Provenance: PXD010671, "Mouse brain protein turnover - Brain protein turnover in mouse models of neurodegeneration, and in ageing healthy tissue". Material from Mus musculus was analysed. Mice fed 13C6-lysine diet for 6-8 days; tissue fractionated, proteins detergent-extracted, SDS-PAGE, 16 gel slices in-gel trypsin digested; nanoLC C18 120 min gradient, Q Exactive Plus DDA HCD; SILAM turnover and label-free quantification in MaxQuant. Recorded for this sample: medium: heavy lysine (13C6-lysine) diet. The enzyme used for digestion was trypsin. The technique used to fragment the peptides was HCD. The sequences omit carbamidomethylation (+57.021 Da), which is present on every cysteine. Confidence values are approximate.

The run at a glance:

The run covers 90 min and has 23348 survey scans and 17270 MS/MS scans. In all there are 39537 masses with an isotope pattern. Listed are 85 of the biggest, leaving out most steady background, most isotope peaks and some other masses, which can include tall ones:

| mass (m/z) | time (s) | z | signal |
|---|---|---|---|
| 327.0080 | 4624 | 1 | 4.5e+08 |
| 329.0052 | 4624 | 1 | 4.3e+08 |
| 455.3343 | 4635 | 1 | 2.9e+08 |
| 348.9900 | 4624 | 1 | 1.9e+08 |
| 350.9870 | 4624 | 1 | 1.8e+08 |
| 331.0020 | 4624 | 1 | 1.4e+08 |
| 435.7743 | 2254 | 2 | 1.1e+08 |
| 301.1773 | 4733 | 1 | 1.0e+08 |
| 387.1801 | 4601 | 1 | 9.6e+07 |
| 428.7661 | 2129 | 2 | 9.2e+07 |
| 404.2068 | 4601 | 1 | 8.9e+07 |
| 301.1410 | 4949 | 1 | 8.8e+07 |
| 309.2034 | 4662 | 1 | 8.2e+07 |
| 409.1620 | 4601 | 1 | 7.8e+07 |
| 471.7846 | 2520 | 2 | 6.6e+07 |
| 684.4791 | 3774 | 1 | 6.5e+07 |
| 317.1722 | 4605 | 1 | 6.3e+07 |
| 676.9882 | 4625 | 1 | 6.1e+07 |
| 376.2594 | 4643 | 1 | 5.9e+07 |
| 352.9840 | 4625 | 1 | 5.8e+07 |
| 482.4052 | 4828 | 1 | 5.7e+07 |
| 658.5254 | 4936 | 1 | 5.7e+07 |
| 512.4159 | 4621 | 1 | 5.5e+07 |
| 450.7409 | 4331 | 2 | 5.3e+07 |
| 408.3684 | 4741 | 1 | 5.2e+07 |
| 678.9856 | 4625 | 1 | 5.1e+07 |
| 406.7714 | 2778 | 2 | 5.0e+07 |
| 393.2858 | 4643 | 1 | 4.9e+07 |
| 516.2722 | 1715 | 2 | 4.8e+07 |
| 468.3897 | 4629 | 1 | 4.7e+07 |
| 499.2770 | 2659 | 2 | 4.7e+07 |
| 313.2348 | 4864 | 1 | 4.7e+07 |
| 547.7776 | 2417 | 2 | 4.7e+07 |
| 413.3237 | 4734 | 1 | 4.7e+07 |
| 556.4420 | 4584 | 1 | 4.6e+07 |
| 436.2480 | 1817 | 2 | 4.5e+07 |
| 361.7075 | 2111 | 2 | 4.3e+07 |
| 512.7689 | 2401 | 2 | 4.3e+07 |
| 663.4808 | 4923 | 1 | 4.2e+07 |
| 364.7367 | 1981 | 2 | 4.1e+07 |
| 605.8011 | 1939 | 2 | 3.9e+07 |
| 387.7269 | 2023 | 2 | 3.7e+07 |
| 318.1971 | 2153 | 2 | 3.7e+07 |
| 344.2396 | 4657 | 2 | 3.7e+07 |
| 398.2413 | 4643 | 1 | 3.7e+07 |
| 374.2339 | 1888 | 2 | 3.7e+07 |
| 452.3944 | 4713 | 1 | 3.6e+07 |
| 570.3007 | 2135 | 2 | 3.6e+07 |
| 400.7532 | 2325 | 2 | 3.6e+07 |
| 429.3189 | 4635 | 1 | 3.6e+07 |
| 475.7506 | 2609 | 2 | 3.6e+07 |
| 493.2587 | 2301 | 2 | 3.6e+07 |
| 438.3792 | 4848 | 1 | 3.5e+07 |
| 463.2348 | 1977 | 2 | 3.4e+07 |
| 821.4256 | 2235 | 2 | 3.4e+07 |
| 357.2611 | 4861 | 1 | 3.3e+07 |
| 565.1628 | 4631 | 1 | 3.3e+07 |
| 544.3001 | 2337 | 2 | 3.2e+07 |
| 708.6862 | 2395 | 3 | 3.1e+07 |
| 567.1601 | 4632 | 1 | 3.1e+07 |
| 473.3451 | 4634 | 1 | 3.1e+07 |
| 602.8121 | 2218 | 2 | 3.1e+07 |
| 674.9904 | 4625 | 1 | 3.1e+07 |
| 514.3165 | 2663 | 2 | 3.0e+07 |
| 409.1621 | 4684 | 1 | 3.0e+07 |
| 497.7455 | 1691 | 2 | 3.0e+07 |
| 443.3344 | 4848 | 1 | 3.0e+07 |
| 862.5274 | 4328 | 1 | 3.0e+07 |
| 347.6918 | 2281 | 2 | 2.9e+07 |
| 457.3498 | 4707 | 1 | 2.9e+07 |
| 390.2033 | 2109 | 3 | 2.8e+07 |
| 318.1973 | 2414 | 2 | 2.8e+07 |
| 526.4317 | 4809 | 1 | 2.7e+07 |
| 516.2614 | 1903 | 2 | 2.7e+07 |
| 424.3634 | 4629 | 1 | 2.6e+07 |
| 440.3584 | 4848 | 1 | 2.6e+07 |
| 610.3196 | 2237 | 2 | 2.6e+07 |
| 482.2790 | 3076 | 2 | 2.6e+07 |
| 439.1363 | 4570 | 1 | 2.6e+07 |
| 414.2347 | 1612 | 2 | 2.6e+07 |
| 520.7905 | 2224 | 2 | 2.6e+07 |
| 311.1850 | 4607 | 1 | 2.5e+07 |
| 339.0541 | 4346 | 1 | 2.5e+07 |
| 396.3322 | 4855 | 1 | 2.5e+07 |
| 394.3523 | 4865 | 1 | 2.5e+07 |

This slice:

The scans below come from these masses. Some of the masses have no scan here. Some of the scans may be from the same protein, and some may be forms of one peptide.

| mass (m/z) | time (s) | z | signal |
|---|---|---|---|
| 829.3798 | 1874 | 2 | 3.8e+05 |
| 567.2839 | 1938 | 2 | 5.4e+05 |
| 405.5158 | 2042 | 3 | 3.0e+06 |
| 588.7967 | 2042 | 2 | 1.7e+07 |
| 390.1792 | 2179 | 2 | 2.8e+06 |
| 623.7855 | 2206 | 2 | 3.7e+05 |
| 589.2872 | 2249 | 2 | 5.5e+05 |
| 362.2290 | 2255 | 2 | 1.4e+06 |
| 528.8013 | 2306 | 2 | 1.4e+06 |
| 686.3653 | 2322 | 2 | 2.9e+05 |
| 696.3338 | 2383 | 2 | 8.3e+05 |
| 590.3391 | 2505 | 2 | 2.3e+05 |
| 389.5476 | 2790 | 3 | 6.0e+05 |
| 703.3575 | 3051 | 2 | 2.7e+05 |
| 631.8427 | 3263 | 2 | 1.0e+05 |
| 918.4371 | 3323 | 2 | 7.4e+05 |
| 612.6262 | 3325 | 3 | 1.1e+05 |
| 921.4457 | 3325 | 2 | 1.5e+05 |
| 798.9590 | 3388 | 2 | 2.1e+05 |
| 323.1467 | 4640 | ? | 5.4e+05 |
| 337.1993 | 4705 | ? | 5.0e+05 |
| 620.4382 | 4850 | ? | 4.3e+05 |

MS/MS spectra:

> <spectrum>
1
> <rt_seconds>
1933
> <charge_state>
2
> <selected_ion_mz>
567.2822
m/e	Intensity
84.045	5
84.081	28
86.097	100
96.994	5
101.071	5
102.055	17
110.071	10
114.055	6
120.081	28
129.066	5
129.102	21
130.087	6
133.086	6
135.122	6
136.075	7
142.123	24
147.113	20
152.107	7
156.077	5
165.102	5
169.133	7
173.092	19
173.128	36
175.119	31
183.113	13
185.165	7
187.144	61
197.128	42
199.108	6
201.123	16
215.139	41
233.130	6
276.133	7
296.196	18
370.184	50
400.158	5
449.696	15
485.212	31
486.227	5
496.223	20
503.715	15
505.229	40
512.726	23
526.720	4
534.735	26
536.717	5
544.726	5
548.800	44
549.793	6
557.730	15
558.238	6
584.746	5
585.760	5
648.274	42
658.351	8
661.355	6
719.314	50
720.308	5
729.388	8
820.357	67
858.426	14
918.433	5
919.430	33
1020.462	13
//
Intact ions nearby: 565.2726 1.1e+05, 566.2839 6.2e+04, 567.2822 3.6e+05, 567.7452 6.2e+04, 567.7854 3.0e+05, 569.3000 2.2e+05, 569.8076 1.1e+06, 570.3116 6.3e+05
Proposed sequence: LTVTAYDCGK[Label:13C(6)], probability 99%
Peak annotations:
y3: 370.184
y4: 485.212
y5: 648.274
y6: 719.314
y7: 820.357
y8: 919.430
y9: 1020.462
b2: 215.139
y1-H2O: 135.122
b2-H2O: 197.128
b3-H2O: 296.196
a2: 187.144
internal TA: 173.092
internal TV-CO: 173.128
internal TV-H2O: 183.113
internal TV: 201.123
imm L/I: 86.097
imm Y: 136.075

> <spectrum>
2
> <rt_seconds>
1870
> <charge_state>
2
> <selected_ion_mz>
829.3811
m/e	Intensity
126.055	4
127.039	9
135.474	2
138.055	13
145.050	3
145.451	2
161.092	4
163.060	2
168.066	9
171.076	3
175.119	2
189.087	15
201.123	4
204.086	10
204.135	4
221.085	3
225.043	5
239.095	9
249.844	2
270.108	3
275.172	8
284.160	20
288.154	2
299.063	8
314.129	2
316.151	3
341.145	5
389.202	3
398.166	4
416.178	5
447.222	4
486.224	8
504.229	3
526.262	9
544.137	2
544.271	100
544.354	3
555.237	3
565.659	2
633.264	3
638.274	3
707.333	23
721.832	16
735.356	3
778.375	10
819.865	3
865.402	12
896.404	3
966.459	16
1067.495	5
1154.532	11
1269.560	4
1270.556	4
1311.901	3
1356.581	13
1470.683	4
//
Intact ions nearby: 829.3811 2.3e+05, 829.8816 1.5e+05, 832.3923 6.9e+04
Proposed sequence: TSLSDSTTSAYPGDAGK, probability 99%
Peak annotations:
y2: 204.135
y3: 275.172
y5: 447.222
y6: 544.271
y7: 707.333
y8: 778.375
y9: 865.402
y10: 966.459
y11: 1067.495
y12: 1154.532
y13: 1269.560
y14: 1356.581
b2: 189.087
b4: 389.202
b5: 504.229
y6-H2O: 526.262
b2-H2O: 171.076
b3-H2O: 284.160
b5-H2O: 486.224
a2: 161.092
internal SL: 201.123
internal PGD: 270.108
internal SLS: 288.154
internal LSD: 316.151
internal PGDA: 341.145
internal PGDAG: 398.166
y13 isotope: 1270.556

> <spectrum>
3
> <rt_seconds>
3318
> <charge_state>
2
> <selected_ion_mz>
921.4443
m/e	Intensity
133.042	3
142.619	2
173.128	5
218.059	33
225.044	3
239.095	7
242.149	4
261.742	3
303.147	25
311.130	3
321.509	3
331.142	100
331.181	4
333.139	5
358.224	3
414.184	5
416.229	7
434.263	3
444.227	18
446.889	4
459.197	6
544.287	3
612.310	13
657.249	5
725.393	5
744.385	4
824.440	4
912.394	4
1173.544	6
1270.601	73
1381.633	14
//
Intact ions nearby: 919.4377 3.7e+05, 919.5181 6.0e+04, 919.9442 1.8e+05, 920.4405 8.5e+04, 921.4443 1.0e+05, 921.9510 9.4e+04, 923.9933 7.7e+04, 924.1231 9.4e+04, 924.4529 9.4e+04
Proposed sequence: CGIIQPGEDFLCLEGK[Label:13C(6)], probability 90%
Peak annotations:
y5: 612.310
y6: 725.393
y10: 1173.544
y11: 1270.601
b2: 218.059
b3: 331.142
b4: 444.227
y12-NH3: 1381.633
a1: 133.042
a3: 303.147
a4: 416.229
internal IQ: 242.149

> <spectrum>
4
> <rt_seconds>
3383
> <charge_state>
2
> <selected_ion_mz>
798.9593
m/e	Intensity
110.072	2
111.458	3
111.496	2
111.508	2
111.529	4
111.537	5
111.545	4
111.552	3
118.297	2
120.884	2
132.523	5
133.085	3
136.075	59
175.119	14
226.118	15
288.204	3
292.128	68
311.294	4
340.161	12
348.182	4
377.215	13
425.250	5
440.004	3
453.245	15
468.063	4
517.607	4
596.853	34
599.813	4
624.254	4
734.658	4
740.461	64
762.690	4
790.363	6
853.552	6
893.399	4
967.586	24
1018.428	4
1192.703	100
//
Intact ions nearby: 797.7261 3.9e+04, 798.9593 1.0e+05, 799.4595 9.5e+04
Proposed sequence: AGYLPQNIPLEIIR, probability 99%
Peak annotations:
y1: 175.119
y2: 288.204
y6: 740.461
y7: 853.552
y8: 967.586
y10: 1192.703
y10++: 596.853
b3: 292.128
internal PQ: 226.118
internal PQN: 340.161
internal LPQN: 453.245
imm Y: 136.075

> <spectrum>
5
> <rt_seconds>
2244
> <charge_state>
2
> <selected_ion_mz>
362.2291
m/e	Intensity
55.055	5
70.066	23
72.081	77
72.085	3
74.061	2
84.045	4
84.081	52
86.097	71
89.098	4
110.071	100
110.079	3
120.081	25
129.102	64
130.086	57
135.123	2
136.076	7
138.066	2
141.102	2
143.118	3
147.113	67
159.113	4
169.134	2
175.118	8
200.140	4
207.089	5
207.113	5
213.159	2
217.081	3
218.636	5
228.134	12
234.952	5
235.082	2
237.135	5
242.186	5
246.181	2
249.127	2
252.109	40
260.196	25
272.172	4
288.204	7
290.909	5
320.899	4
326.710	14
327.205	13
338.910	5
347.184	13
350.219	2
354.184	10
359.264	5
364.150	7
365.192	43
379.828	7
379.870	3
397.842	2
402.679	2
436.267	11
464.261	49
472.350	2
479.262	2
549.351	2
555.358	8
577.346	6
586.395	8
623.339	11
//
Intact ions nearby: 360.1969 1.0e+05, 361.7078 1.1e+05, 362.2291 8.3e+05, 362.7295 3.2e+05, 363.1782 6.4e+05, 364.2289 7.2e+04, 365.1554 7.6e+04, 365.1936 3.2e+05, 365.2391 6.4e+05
Proposed sequence: GGHLVLK, probability 75%
Peak annotations:
y1: 147.113
y2: 260.196
y3: 359.264
y4: 472.350
b3: 252.109
b4: 365.192
b5: 464.261
b6: 577.346
y1-H2O: 129.102
y1-NH3: 130.086
y2-H2O: 242.186
b4-H2O: 347.184
a5: 436.267
a6: 549.351
internal LV: 213.159
internal HLV: 350.219
imm V: 72.081
imm K-NH3: 84.081
imm L/I: 86.097
imm H: 110.071

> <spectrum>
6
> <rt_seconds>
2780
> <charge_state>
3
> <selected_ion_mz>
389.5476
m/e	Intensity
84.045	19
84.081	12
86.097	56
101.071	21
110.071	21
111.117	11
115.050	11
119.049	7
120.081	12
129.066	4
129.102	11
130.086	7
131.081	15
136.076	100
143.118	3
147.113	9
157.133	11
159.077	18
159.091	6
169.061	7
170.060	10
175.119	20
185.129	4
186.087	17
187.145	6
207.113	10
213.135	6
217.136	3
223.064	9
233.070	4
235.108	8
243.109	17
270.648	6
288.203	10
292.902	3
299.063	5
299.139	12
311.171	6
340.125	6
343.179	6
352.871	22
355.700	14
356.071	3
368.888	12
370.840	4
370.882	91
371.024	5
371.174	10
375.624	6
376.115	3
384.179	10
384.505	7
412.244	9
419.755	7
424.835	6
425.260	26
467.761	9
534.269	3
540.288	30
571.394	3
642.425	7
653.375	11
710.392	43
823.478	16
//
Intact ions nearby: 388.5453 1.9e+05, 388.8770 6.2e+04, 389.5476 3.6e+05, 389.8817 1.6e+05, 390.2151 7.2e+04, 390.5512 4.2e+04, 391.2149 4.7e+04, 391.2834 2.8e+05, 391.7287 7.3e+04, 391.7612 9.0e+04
Proposed sequence: TGGQLGLDHLR, probability 99%
Peak annotations:
y1: 175.119
y2: 288.203
y3: 425.260
y3++: 213.135
y4: 540.288
y4++: 270.648
y5: 653.375
y6: 710.392
y6++: 355.700
y7: 823.478
y7++: 412.244
b2: 159.077
y8-NH3++: 467.761
a2: 131.081
internal GGQ: 243.109
imm Q-NH3: 84.045
imm L/I: 86.097
imm Q: 101.071
imm H: 110.071

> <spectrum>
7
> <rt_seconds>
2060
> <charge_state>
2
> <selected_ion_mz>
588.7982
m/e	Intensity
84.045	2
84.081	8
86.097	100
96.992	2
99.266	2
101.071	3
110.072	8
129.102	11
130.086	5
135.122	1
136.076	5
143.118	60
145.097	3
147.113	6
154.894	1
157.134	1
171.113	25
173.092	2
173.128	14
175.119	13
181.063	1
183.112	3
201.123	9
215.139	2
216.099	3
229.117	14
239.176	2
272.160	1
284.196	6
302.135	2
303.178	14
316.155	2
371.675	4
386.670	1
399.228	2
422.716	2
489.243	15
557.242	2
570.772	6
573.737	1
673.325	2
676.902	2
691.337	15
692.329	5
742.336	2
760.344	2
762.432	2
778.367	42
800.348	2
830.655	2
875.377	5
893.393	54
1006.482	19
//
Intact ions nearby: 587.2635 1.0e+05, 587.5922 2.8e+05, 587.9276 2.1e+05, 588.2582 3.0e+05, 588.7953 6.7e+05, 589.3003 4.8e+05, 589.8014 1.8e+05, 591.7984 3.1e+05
Proposed sequence: GIIDSTTGEQR, probability 99%
Peak annotations:
y1: 175.119
y2: 303.178
y4: 489.243
y6: 691.337
y7: 778.367
y8: 893.393
y9: 1006.482
b2: 171.113
b3: 284.196
b4: 399.228
y6-H2O: 673.325
y8-H2O: 875.377
a2: 143.118
internal ID-CO: 201.123
internal ID: 229.117
imm E-H2O: 84.045
imm L/I: 86.097
imm Q: 101.071

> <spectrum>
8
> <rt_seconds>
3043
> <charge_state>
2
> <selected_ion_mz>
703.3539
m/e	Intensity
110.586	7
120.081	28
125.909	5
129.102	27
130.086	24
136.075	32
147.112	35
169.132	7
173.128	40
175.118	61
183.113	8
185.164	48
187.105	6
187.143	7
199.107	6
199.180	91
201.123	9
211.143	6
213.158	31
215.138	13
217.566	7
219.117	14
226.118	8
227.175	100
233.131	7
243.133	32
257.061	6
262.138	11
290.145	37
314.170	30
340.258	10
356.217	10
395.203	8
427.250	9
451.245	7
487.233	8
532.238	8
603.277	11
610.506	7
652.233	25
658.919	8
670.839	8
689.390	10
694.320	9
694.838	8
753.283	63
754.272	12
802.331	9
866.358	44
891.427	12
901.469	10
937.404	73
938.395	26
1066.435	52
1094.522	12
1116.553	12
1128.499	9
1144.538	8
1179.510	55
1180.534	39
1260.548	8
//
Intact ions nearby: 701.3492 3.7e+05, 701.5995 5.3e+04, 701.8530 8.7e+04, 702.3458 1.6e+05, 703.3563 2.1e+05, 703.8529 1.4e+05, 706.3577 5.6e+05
Proposed sequence: ILLEALTCSDDR, probability 99%
Peak annotations:
y1: 175.118
y2: 290.145
y5: 652.233
y6: 753.283
y7: 866.358
y8: 937.404
y9: 1066.435
y10: 1179.510
b2: 227.175
b3: 340.258
b10: 1116.553
a2: 199.180
p-NH3++: 694.838
internal LT-CO: 187.143
internal LT: 215.138
internal LE: 243.133
internal LEA: 314.170
internal LLE: 356.217
internal LLEA: 427.250

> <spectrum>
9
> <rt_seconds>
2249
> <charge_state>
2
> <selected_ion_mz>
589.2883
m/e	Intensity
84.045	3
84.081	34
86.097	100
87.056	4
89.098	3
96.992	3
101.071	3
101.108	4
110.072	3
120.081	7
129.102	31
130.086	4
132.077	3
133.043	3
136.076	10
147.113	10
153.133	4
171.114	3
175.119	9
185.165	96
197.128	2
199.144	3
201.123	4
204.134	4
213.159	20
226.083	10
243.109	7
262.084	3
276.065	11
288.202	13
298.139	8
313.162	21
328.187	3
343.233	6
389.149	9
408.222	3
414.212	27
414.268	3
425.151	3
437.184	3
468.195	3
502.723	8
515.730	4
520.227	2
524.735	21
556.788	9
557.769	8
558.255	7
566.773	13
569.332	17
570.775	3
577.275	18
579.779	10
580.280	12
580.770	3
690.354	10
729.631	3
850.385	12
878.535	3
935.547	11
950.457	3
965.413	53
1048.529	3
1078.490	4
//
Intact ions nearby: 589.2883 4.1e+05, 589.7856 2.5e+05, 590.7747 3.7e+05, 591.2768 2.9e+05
Proposed sequence: VIDCLYTCK[Label:13C(6)], probability 99%
Peak annotations:
y1: 153.133
y2: 313.162
y3: 414.212
y4: 577.275
y5: 690.354
y6: 850.385
y7: 965.413
y8: 1078.490
b2: 213.159
b3: 328.187
a2: 185.165
p-H2O++: 580.280
p-NH3++: 580.770
internal TC: 262.084
internal DC: 276.065
internal IDC: 389.149
internal YTC: 425.151
internal CLY: 437.184
imm L/I: 86.097
imm C(cam): 133.043
imm Y: 136.076

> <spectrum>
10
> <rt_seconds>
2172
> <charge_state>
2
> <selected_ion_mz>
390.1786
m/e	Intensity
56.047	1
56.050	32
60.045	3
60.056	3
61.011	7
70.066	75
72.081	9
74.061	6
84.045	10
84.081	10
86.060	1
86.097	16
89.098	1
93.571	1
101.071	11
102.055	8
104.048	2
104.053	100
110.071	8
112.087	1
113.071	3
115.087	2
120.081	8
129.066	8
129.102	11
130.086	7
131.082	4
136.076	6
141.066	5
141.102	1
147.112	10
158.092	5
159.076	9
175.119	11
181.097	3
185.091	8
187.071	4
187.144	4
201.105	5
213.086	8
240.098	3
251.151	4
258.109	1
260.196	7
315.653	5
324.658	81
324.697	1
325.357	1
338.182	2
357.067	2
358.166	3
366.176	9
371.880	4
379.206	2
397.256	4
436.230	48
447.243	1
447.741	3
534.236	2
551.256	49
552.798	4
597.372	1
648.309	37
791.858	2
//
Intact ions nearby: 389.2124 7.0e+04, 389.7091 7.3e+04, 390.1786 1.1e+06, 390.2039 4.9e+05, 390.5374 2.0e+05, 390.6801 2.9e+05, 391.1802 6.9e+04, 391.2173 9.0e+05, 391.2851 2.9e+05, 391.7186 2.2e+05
Proposed sequence: MPDGGFR, probability 98%
Peak annotations:
y1: 175.119
y3: 379.206
y4: 436.230
y5: 551.256
y6: 648.309
y6++: 324.658
y1-NH3: 158.092
y6-H2O++: 315.653
a2: 201.105
internal PD-CO: 185.091
internal PD: 213.086
imm P: 70.066
imm M: 104.053
imm R-NH3: 112.087
imm F: 120.081

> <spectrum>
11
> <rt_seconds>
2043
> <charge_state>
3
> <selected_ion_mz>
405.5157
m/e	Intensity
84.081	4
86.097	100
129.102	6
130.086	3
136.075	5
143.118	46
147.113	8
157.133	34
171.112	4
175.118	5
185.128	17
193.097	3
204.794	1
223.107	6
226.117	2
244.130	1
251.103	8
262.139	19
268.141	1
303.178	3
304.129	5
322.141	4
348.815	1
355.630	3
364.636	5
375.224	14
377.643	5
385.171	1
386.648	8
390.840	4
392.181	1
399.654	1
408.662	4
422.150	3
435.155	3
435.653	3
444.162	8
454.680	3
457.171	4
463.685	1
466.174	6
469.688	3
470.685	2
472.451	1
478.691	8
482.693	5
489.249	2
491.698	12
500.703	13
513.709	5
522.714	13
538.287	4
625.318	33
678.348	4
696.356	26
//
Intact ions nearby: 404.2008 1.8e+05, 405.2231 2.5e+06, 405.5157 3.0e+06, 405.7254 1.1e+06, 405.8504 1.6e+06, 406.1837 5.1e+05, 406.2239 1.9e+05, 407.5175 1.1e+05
Proposed sequence: GIIDSTTGEQR, carrying a calcium ion in place of two protons (+37.947 Da) at an undetermined site, probability 25%
Peak annotations:
y1: 175.118
y2: 303.178
y7++: 408.662
y8++: 466.174
y9++: 522.714
y9+++: 348.815
b2: 171.112
y7-H2O++: 399.654
y8-H2O++: 457.171
y9-H2O++: 513.709
a2: 143.118
imm L/I: 86.097

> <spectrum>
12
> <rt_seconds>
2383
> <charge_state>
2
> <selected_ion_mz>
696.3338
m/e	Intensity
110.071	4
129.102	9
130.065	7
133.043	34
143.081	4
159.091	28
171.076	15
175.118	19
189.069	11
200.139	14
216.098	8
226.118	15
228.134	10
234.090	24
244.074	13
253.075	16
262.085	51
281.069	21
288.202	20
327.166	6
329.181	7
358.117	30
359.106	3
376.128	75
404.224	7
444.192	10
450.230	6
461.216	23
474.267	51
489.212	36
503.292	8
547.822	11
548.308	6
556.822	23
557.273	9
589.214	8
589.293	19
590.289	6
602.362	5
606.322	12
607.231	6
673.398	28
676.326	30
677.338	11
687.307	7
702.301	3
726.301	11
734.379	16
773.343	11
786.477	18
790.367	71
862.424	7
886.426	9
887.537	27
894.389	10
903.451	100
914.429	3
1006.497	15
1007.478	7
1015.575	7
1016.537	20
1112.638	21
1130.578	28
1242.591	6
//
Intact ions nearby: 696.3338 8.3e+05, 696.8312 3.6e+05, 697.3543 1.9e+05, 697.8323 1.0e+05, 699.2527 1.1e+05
Proposed sequence: CTNILNSN[Deamidated]GELR, probability 99%
Peak annotations:
y1: 175.118
y2: 288.202
y4: 474.267
y5: 589.293
y6: 676.326
y7: 790.367
y8: 903.451
y9: 1016.537
y10: 1130.578
b2: 262.085
b3: 376.128
b4: 489.212
y7-NH3: 773.343
y8-NH3: 886.426
b2-H2O: 244.074
b3-H2O: 358.117
a1: 133.043
a2: 234.090
a4: 461.216
internal NI-CO: 200.139
internal TN: 216.098
internal NI: 228.134
internal TNI: 329.181

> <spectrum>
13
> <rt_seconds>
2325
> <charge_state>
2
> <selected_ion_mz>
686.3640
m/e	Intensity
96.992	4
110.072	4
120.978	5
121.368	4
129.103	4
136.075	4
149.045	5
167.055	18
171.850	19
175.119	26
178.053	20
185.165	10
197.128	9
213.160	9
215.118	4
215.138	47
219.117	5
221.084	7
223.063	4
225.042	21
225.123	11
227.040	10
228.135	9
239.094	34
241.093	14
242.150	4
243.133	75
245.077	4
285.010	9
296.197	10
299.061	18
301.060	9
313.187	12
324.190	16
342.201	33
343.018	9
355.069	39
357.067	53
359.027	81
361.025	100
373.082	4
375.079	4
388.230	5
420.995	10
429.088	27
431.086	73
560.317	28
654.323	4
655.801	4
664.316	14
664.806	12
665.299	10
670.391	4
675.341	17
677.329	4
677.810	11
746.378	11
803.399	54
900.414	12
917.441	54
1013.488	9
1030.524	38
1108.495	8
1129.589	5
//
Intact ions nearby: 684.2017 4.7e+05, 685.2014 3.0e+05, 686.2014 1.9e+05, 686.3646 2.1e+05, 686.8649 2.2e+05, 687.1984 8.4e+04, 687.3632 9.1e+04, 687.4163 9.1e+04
Proposed sequence: ELVLNGADTAVNR, probability 99%
Peak annotations:
y1: 175.119
y3: 388.230
y5: 560.317
y6: 675.341
y7: 746.378
y8: 803.399
y9: 917.441
y10: 1030.524
y11: 1129.589
b2: 243.133
b3: 342.201
y9-NH3: 900.414
b2-H2O: 225.123
b3-H2O: 324.190
a2: 215.138

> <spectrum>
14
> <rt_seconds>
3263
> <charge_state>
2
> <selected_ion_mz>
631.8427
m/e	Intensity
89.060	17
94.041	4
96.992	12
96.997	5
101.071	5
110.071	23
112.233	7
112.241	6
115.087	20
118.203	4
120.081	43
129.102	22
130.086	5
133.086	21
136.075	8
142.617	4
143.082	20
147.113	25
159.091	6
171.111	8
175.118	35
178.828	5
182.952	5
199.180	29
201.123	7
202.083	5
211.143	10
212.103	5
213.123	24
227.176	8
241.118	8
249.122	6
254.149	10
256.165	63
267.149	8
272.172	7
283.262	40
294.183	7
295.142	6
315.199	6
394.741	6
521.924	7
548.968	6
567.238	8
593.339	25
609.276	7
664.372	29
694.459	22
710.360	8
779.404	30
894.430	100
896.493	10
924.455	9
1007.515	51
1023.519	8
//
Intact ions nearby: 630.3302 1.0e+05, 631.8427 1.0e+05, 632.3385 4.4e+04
Proposed sequence: AALIDDAFSLAR, probability 99%
Peak annotations:
y1: 175.118
y5: 593.339
y6: 664.372
y7: 779.404
y8: 894.430
y9: 1007.515
b2: 143.082
b3: 256.165
a2: 115.087
internal LI-CO: 199.180
internal SL: 201.123
internal LI: 227.176
imm F: 120.081

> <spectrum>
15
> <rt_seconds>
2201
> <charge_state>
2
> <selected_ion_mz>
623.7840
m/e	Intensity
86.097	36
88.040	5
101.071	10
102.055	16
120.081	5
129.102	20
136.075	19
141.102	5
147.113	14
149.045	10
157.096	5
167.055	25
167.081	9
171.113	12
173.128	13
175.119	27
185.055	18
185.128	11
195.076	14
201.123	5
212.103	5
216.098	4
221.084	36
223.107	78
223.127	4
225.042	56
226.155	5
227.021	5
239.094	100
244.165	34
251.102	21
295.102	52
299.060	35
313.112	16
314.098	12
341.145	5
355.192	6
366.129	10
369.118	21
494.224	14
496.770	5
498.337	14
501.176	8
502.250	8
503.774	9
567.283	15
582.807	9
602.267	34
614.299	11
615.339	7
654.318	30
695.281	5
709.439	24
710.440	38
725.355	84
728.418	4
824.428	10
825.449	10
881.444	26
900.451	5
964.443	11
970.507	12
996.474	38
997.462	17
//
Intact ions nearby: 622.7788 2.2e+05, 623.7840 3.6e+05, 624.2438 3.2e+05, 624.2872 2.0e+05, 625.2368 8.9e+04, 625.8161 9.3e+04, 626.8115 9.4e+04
Proposed sequence: SYDGVASASFSR, probability 99%
Peak annotations:
y1: 175.119
y5: 567.283
y6: 654.318
y7: 725.355
y8: 824.428
y9: 881.444
y10: 996.474
b2: 251.102
b3: 366.129
a2: 223.107
imm D: 88.040
imm F: 120.081
imm Y: 136.075

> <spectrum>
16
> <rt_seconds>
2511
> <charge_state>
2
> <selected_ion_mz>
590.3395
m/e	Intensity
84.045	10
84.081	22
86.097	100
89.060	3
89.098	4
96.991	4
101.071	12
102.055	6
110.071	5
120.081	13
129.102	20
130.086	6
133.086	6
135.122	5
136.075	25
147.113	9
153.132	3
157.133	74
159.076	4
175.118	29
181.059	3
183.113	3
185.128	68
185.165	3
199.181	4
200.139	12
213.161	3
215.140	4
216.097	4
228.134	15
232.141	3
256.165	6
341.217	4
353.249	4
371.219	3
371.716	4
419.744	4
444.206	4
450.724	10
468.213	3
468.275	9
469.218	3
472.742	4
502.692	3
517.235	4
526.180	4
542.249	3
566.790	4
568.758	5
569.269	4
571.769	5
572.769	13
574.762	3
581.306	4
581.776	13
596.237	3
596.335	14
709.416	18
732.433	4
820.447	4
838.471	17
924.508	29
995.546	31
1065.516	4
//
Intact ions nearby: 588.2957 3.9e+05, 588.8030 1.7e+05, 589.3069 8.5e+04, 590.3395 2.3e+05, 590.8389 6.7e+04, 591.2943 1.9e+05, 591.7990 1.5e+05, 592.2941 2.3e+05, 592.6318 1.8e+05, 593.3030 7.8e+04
Proposed sequence: ALASQLQDSLK[Label:13C(6)], probability 99%
Peak annotations:
y1: 153.132
y3: 353.249
y4: 468.275
y5: 596.335
y6: 709.416
y8: 924.508
y9: 995.546
b2: 185.128
b3: 256.165
y1-H2O: 135.122
y7-NH3: 820.447
a2: 157.133
internal AS: 159.076
internal SQ: 216.097
internal LQDS: 444.206
imm Q-NH3: 84.045
imm L/I: 86.097
imm Q: 101.071

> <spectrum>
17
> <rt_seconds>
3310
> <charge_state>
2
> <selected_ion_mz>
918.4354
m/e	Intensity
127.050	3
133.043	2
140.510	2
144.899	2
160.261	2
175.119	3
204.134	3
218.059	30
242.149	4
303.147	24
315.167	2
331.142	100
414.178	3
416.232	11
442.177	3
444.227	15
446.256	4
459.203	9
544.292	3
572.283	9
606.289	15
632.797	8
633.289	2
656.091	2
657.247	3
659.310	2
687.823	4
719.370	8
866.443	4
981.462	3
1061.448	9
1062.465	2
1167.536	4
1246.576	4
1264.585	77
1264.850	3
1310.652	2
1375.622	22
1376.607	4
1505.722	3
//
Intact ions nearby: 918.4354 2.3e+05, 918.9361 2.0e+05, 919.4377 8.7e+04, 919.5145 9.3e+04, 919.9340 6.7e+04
Against scan 3, this peptide measures about 6.02 Da lighter. The peaks in common include that scan's b2, b3 and b4. Moved by the same mass: scan 3's y5 to 606.289, y6 to 719.370, y10 to 1167.536, y11 to 1264.585.
Proposed sequence: CGIIQPGEDFLCLEGK, probability 99%
Peak annotations:
y2: 204.134
y4: 446.256
y5: 606.289
y6: 719.370
y7: 866.443
y8: 981.462
y10: 1167.536
y11: 1264.585
y11++: 632.797
y13: 1505.722
b2: 218.059
b3: 331.142
b4: 444.227
b5: 572.283
y3-H2O: 315.167
y11-H2O: 1246.576
y12-NH3: 1375.622
y12-H2O++: 687.823
a1: 133.043
a3: 303.147
a4: 416.232
a5: 544.292
internal IQ: 242.149

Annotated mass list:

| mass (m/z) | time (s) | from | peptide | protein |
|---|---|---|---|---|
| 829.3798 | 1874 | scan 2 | TSLSDSTTSAYPGDAGK | Rab3gap1 |
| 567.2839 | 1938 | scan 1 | LTVTAYDCGK[Label:13C(6)] | Clstn1 |
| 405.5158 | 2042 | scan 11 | GIIDSTTGEQR and a calcium ion in place of two protons (+37.947 Da), position not fixed by the fragments (only a guess) | Atp2b3, if the peptide is right |
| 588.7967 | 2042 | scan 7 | GIIDSTTGEQR | Atp2b3 |
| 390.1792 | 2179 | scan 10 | MPDGGFR | Atp2b3 |
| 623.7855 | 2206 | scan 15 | SYDGVASASFSR | Trhde |
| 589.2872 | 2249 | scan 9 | VIDCLYTCK[Label:13C(6)] | Clstn1 |
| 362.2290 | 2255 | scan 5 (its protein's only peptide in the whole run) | GGHLVLK (uncertain) | Tmem143, if the peptide is right (rests on one peptide) |
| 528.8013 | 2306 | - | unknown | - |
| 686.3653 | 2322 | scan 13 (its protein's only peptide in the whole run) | ELVLNGADTAVNR | Herc4 (rests on one peptide) |
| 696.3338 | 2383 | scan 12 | CTNILNSN[Deamidated]GELR | Atp2b3 |
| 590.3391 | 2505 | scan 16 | ALASQLQDSLK[Label:13C(6)] | Vcl |
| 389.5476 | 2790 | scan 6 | TGGQLGLDHLR | Rab3gap1 |
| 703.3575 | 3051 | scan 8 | ILLEALTCSDDR | Trhde |
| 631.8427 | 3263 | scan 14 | AALIDDAFSLAR | Trhde |
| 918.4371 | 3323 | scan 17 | CGIIQPGEDFLCLEGK | Atp2b3 |
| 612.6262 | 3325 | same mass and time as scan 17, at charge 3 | CGIIQPGEDFLCLEGK | Atp2b3 |
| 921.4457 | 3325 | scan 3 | CGIIQPGEDFLCLEGK[Label:13C(6)] | Atp2b3 |
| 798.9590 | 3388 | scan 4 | AGYLPQNIPLEIIR | Trhde |
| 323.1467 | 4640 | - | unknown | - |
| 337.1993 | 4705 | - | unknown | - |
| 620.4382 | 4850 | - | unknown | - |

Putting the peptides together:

- Scans 1 and 9: 2 peptides of Calsyntenin-1 (Clstn1, Q9EPL2). These scans cover residues 235-244 and 554-562 of its 979 residues.
- Scans 2 and 6: 2 peptides of Rab3 GTPase-activating protein catalytic subunit (Rab3gap1, Q80UJ7). These scans cover residues 535-562 of its 981 residues.
- Scans 3, 7, 10, 12 and 17: 4 peptides of Calcium-transporting ATPase (Atp2b3, A2ALL9). These scans cover residues 589-595, 609-620, 719-734 and 776-786 of its 1173 residues. Scan 11 may belong here too.
- Scans 4, 8, 14 and 15: 4 peptides of Thyrotropin-releasing hormone-degrading ectoenzyme (Trhde, Q8K093). These scans cover residues 760-785, 929-940 and 1026-1037 of its 1066 residues.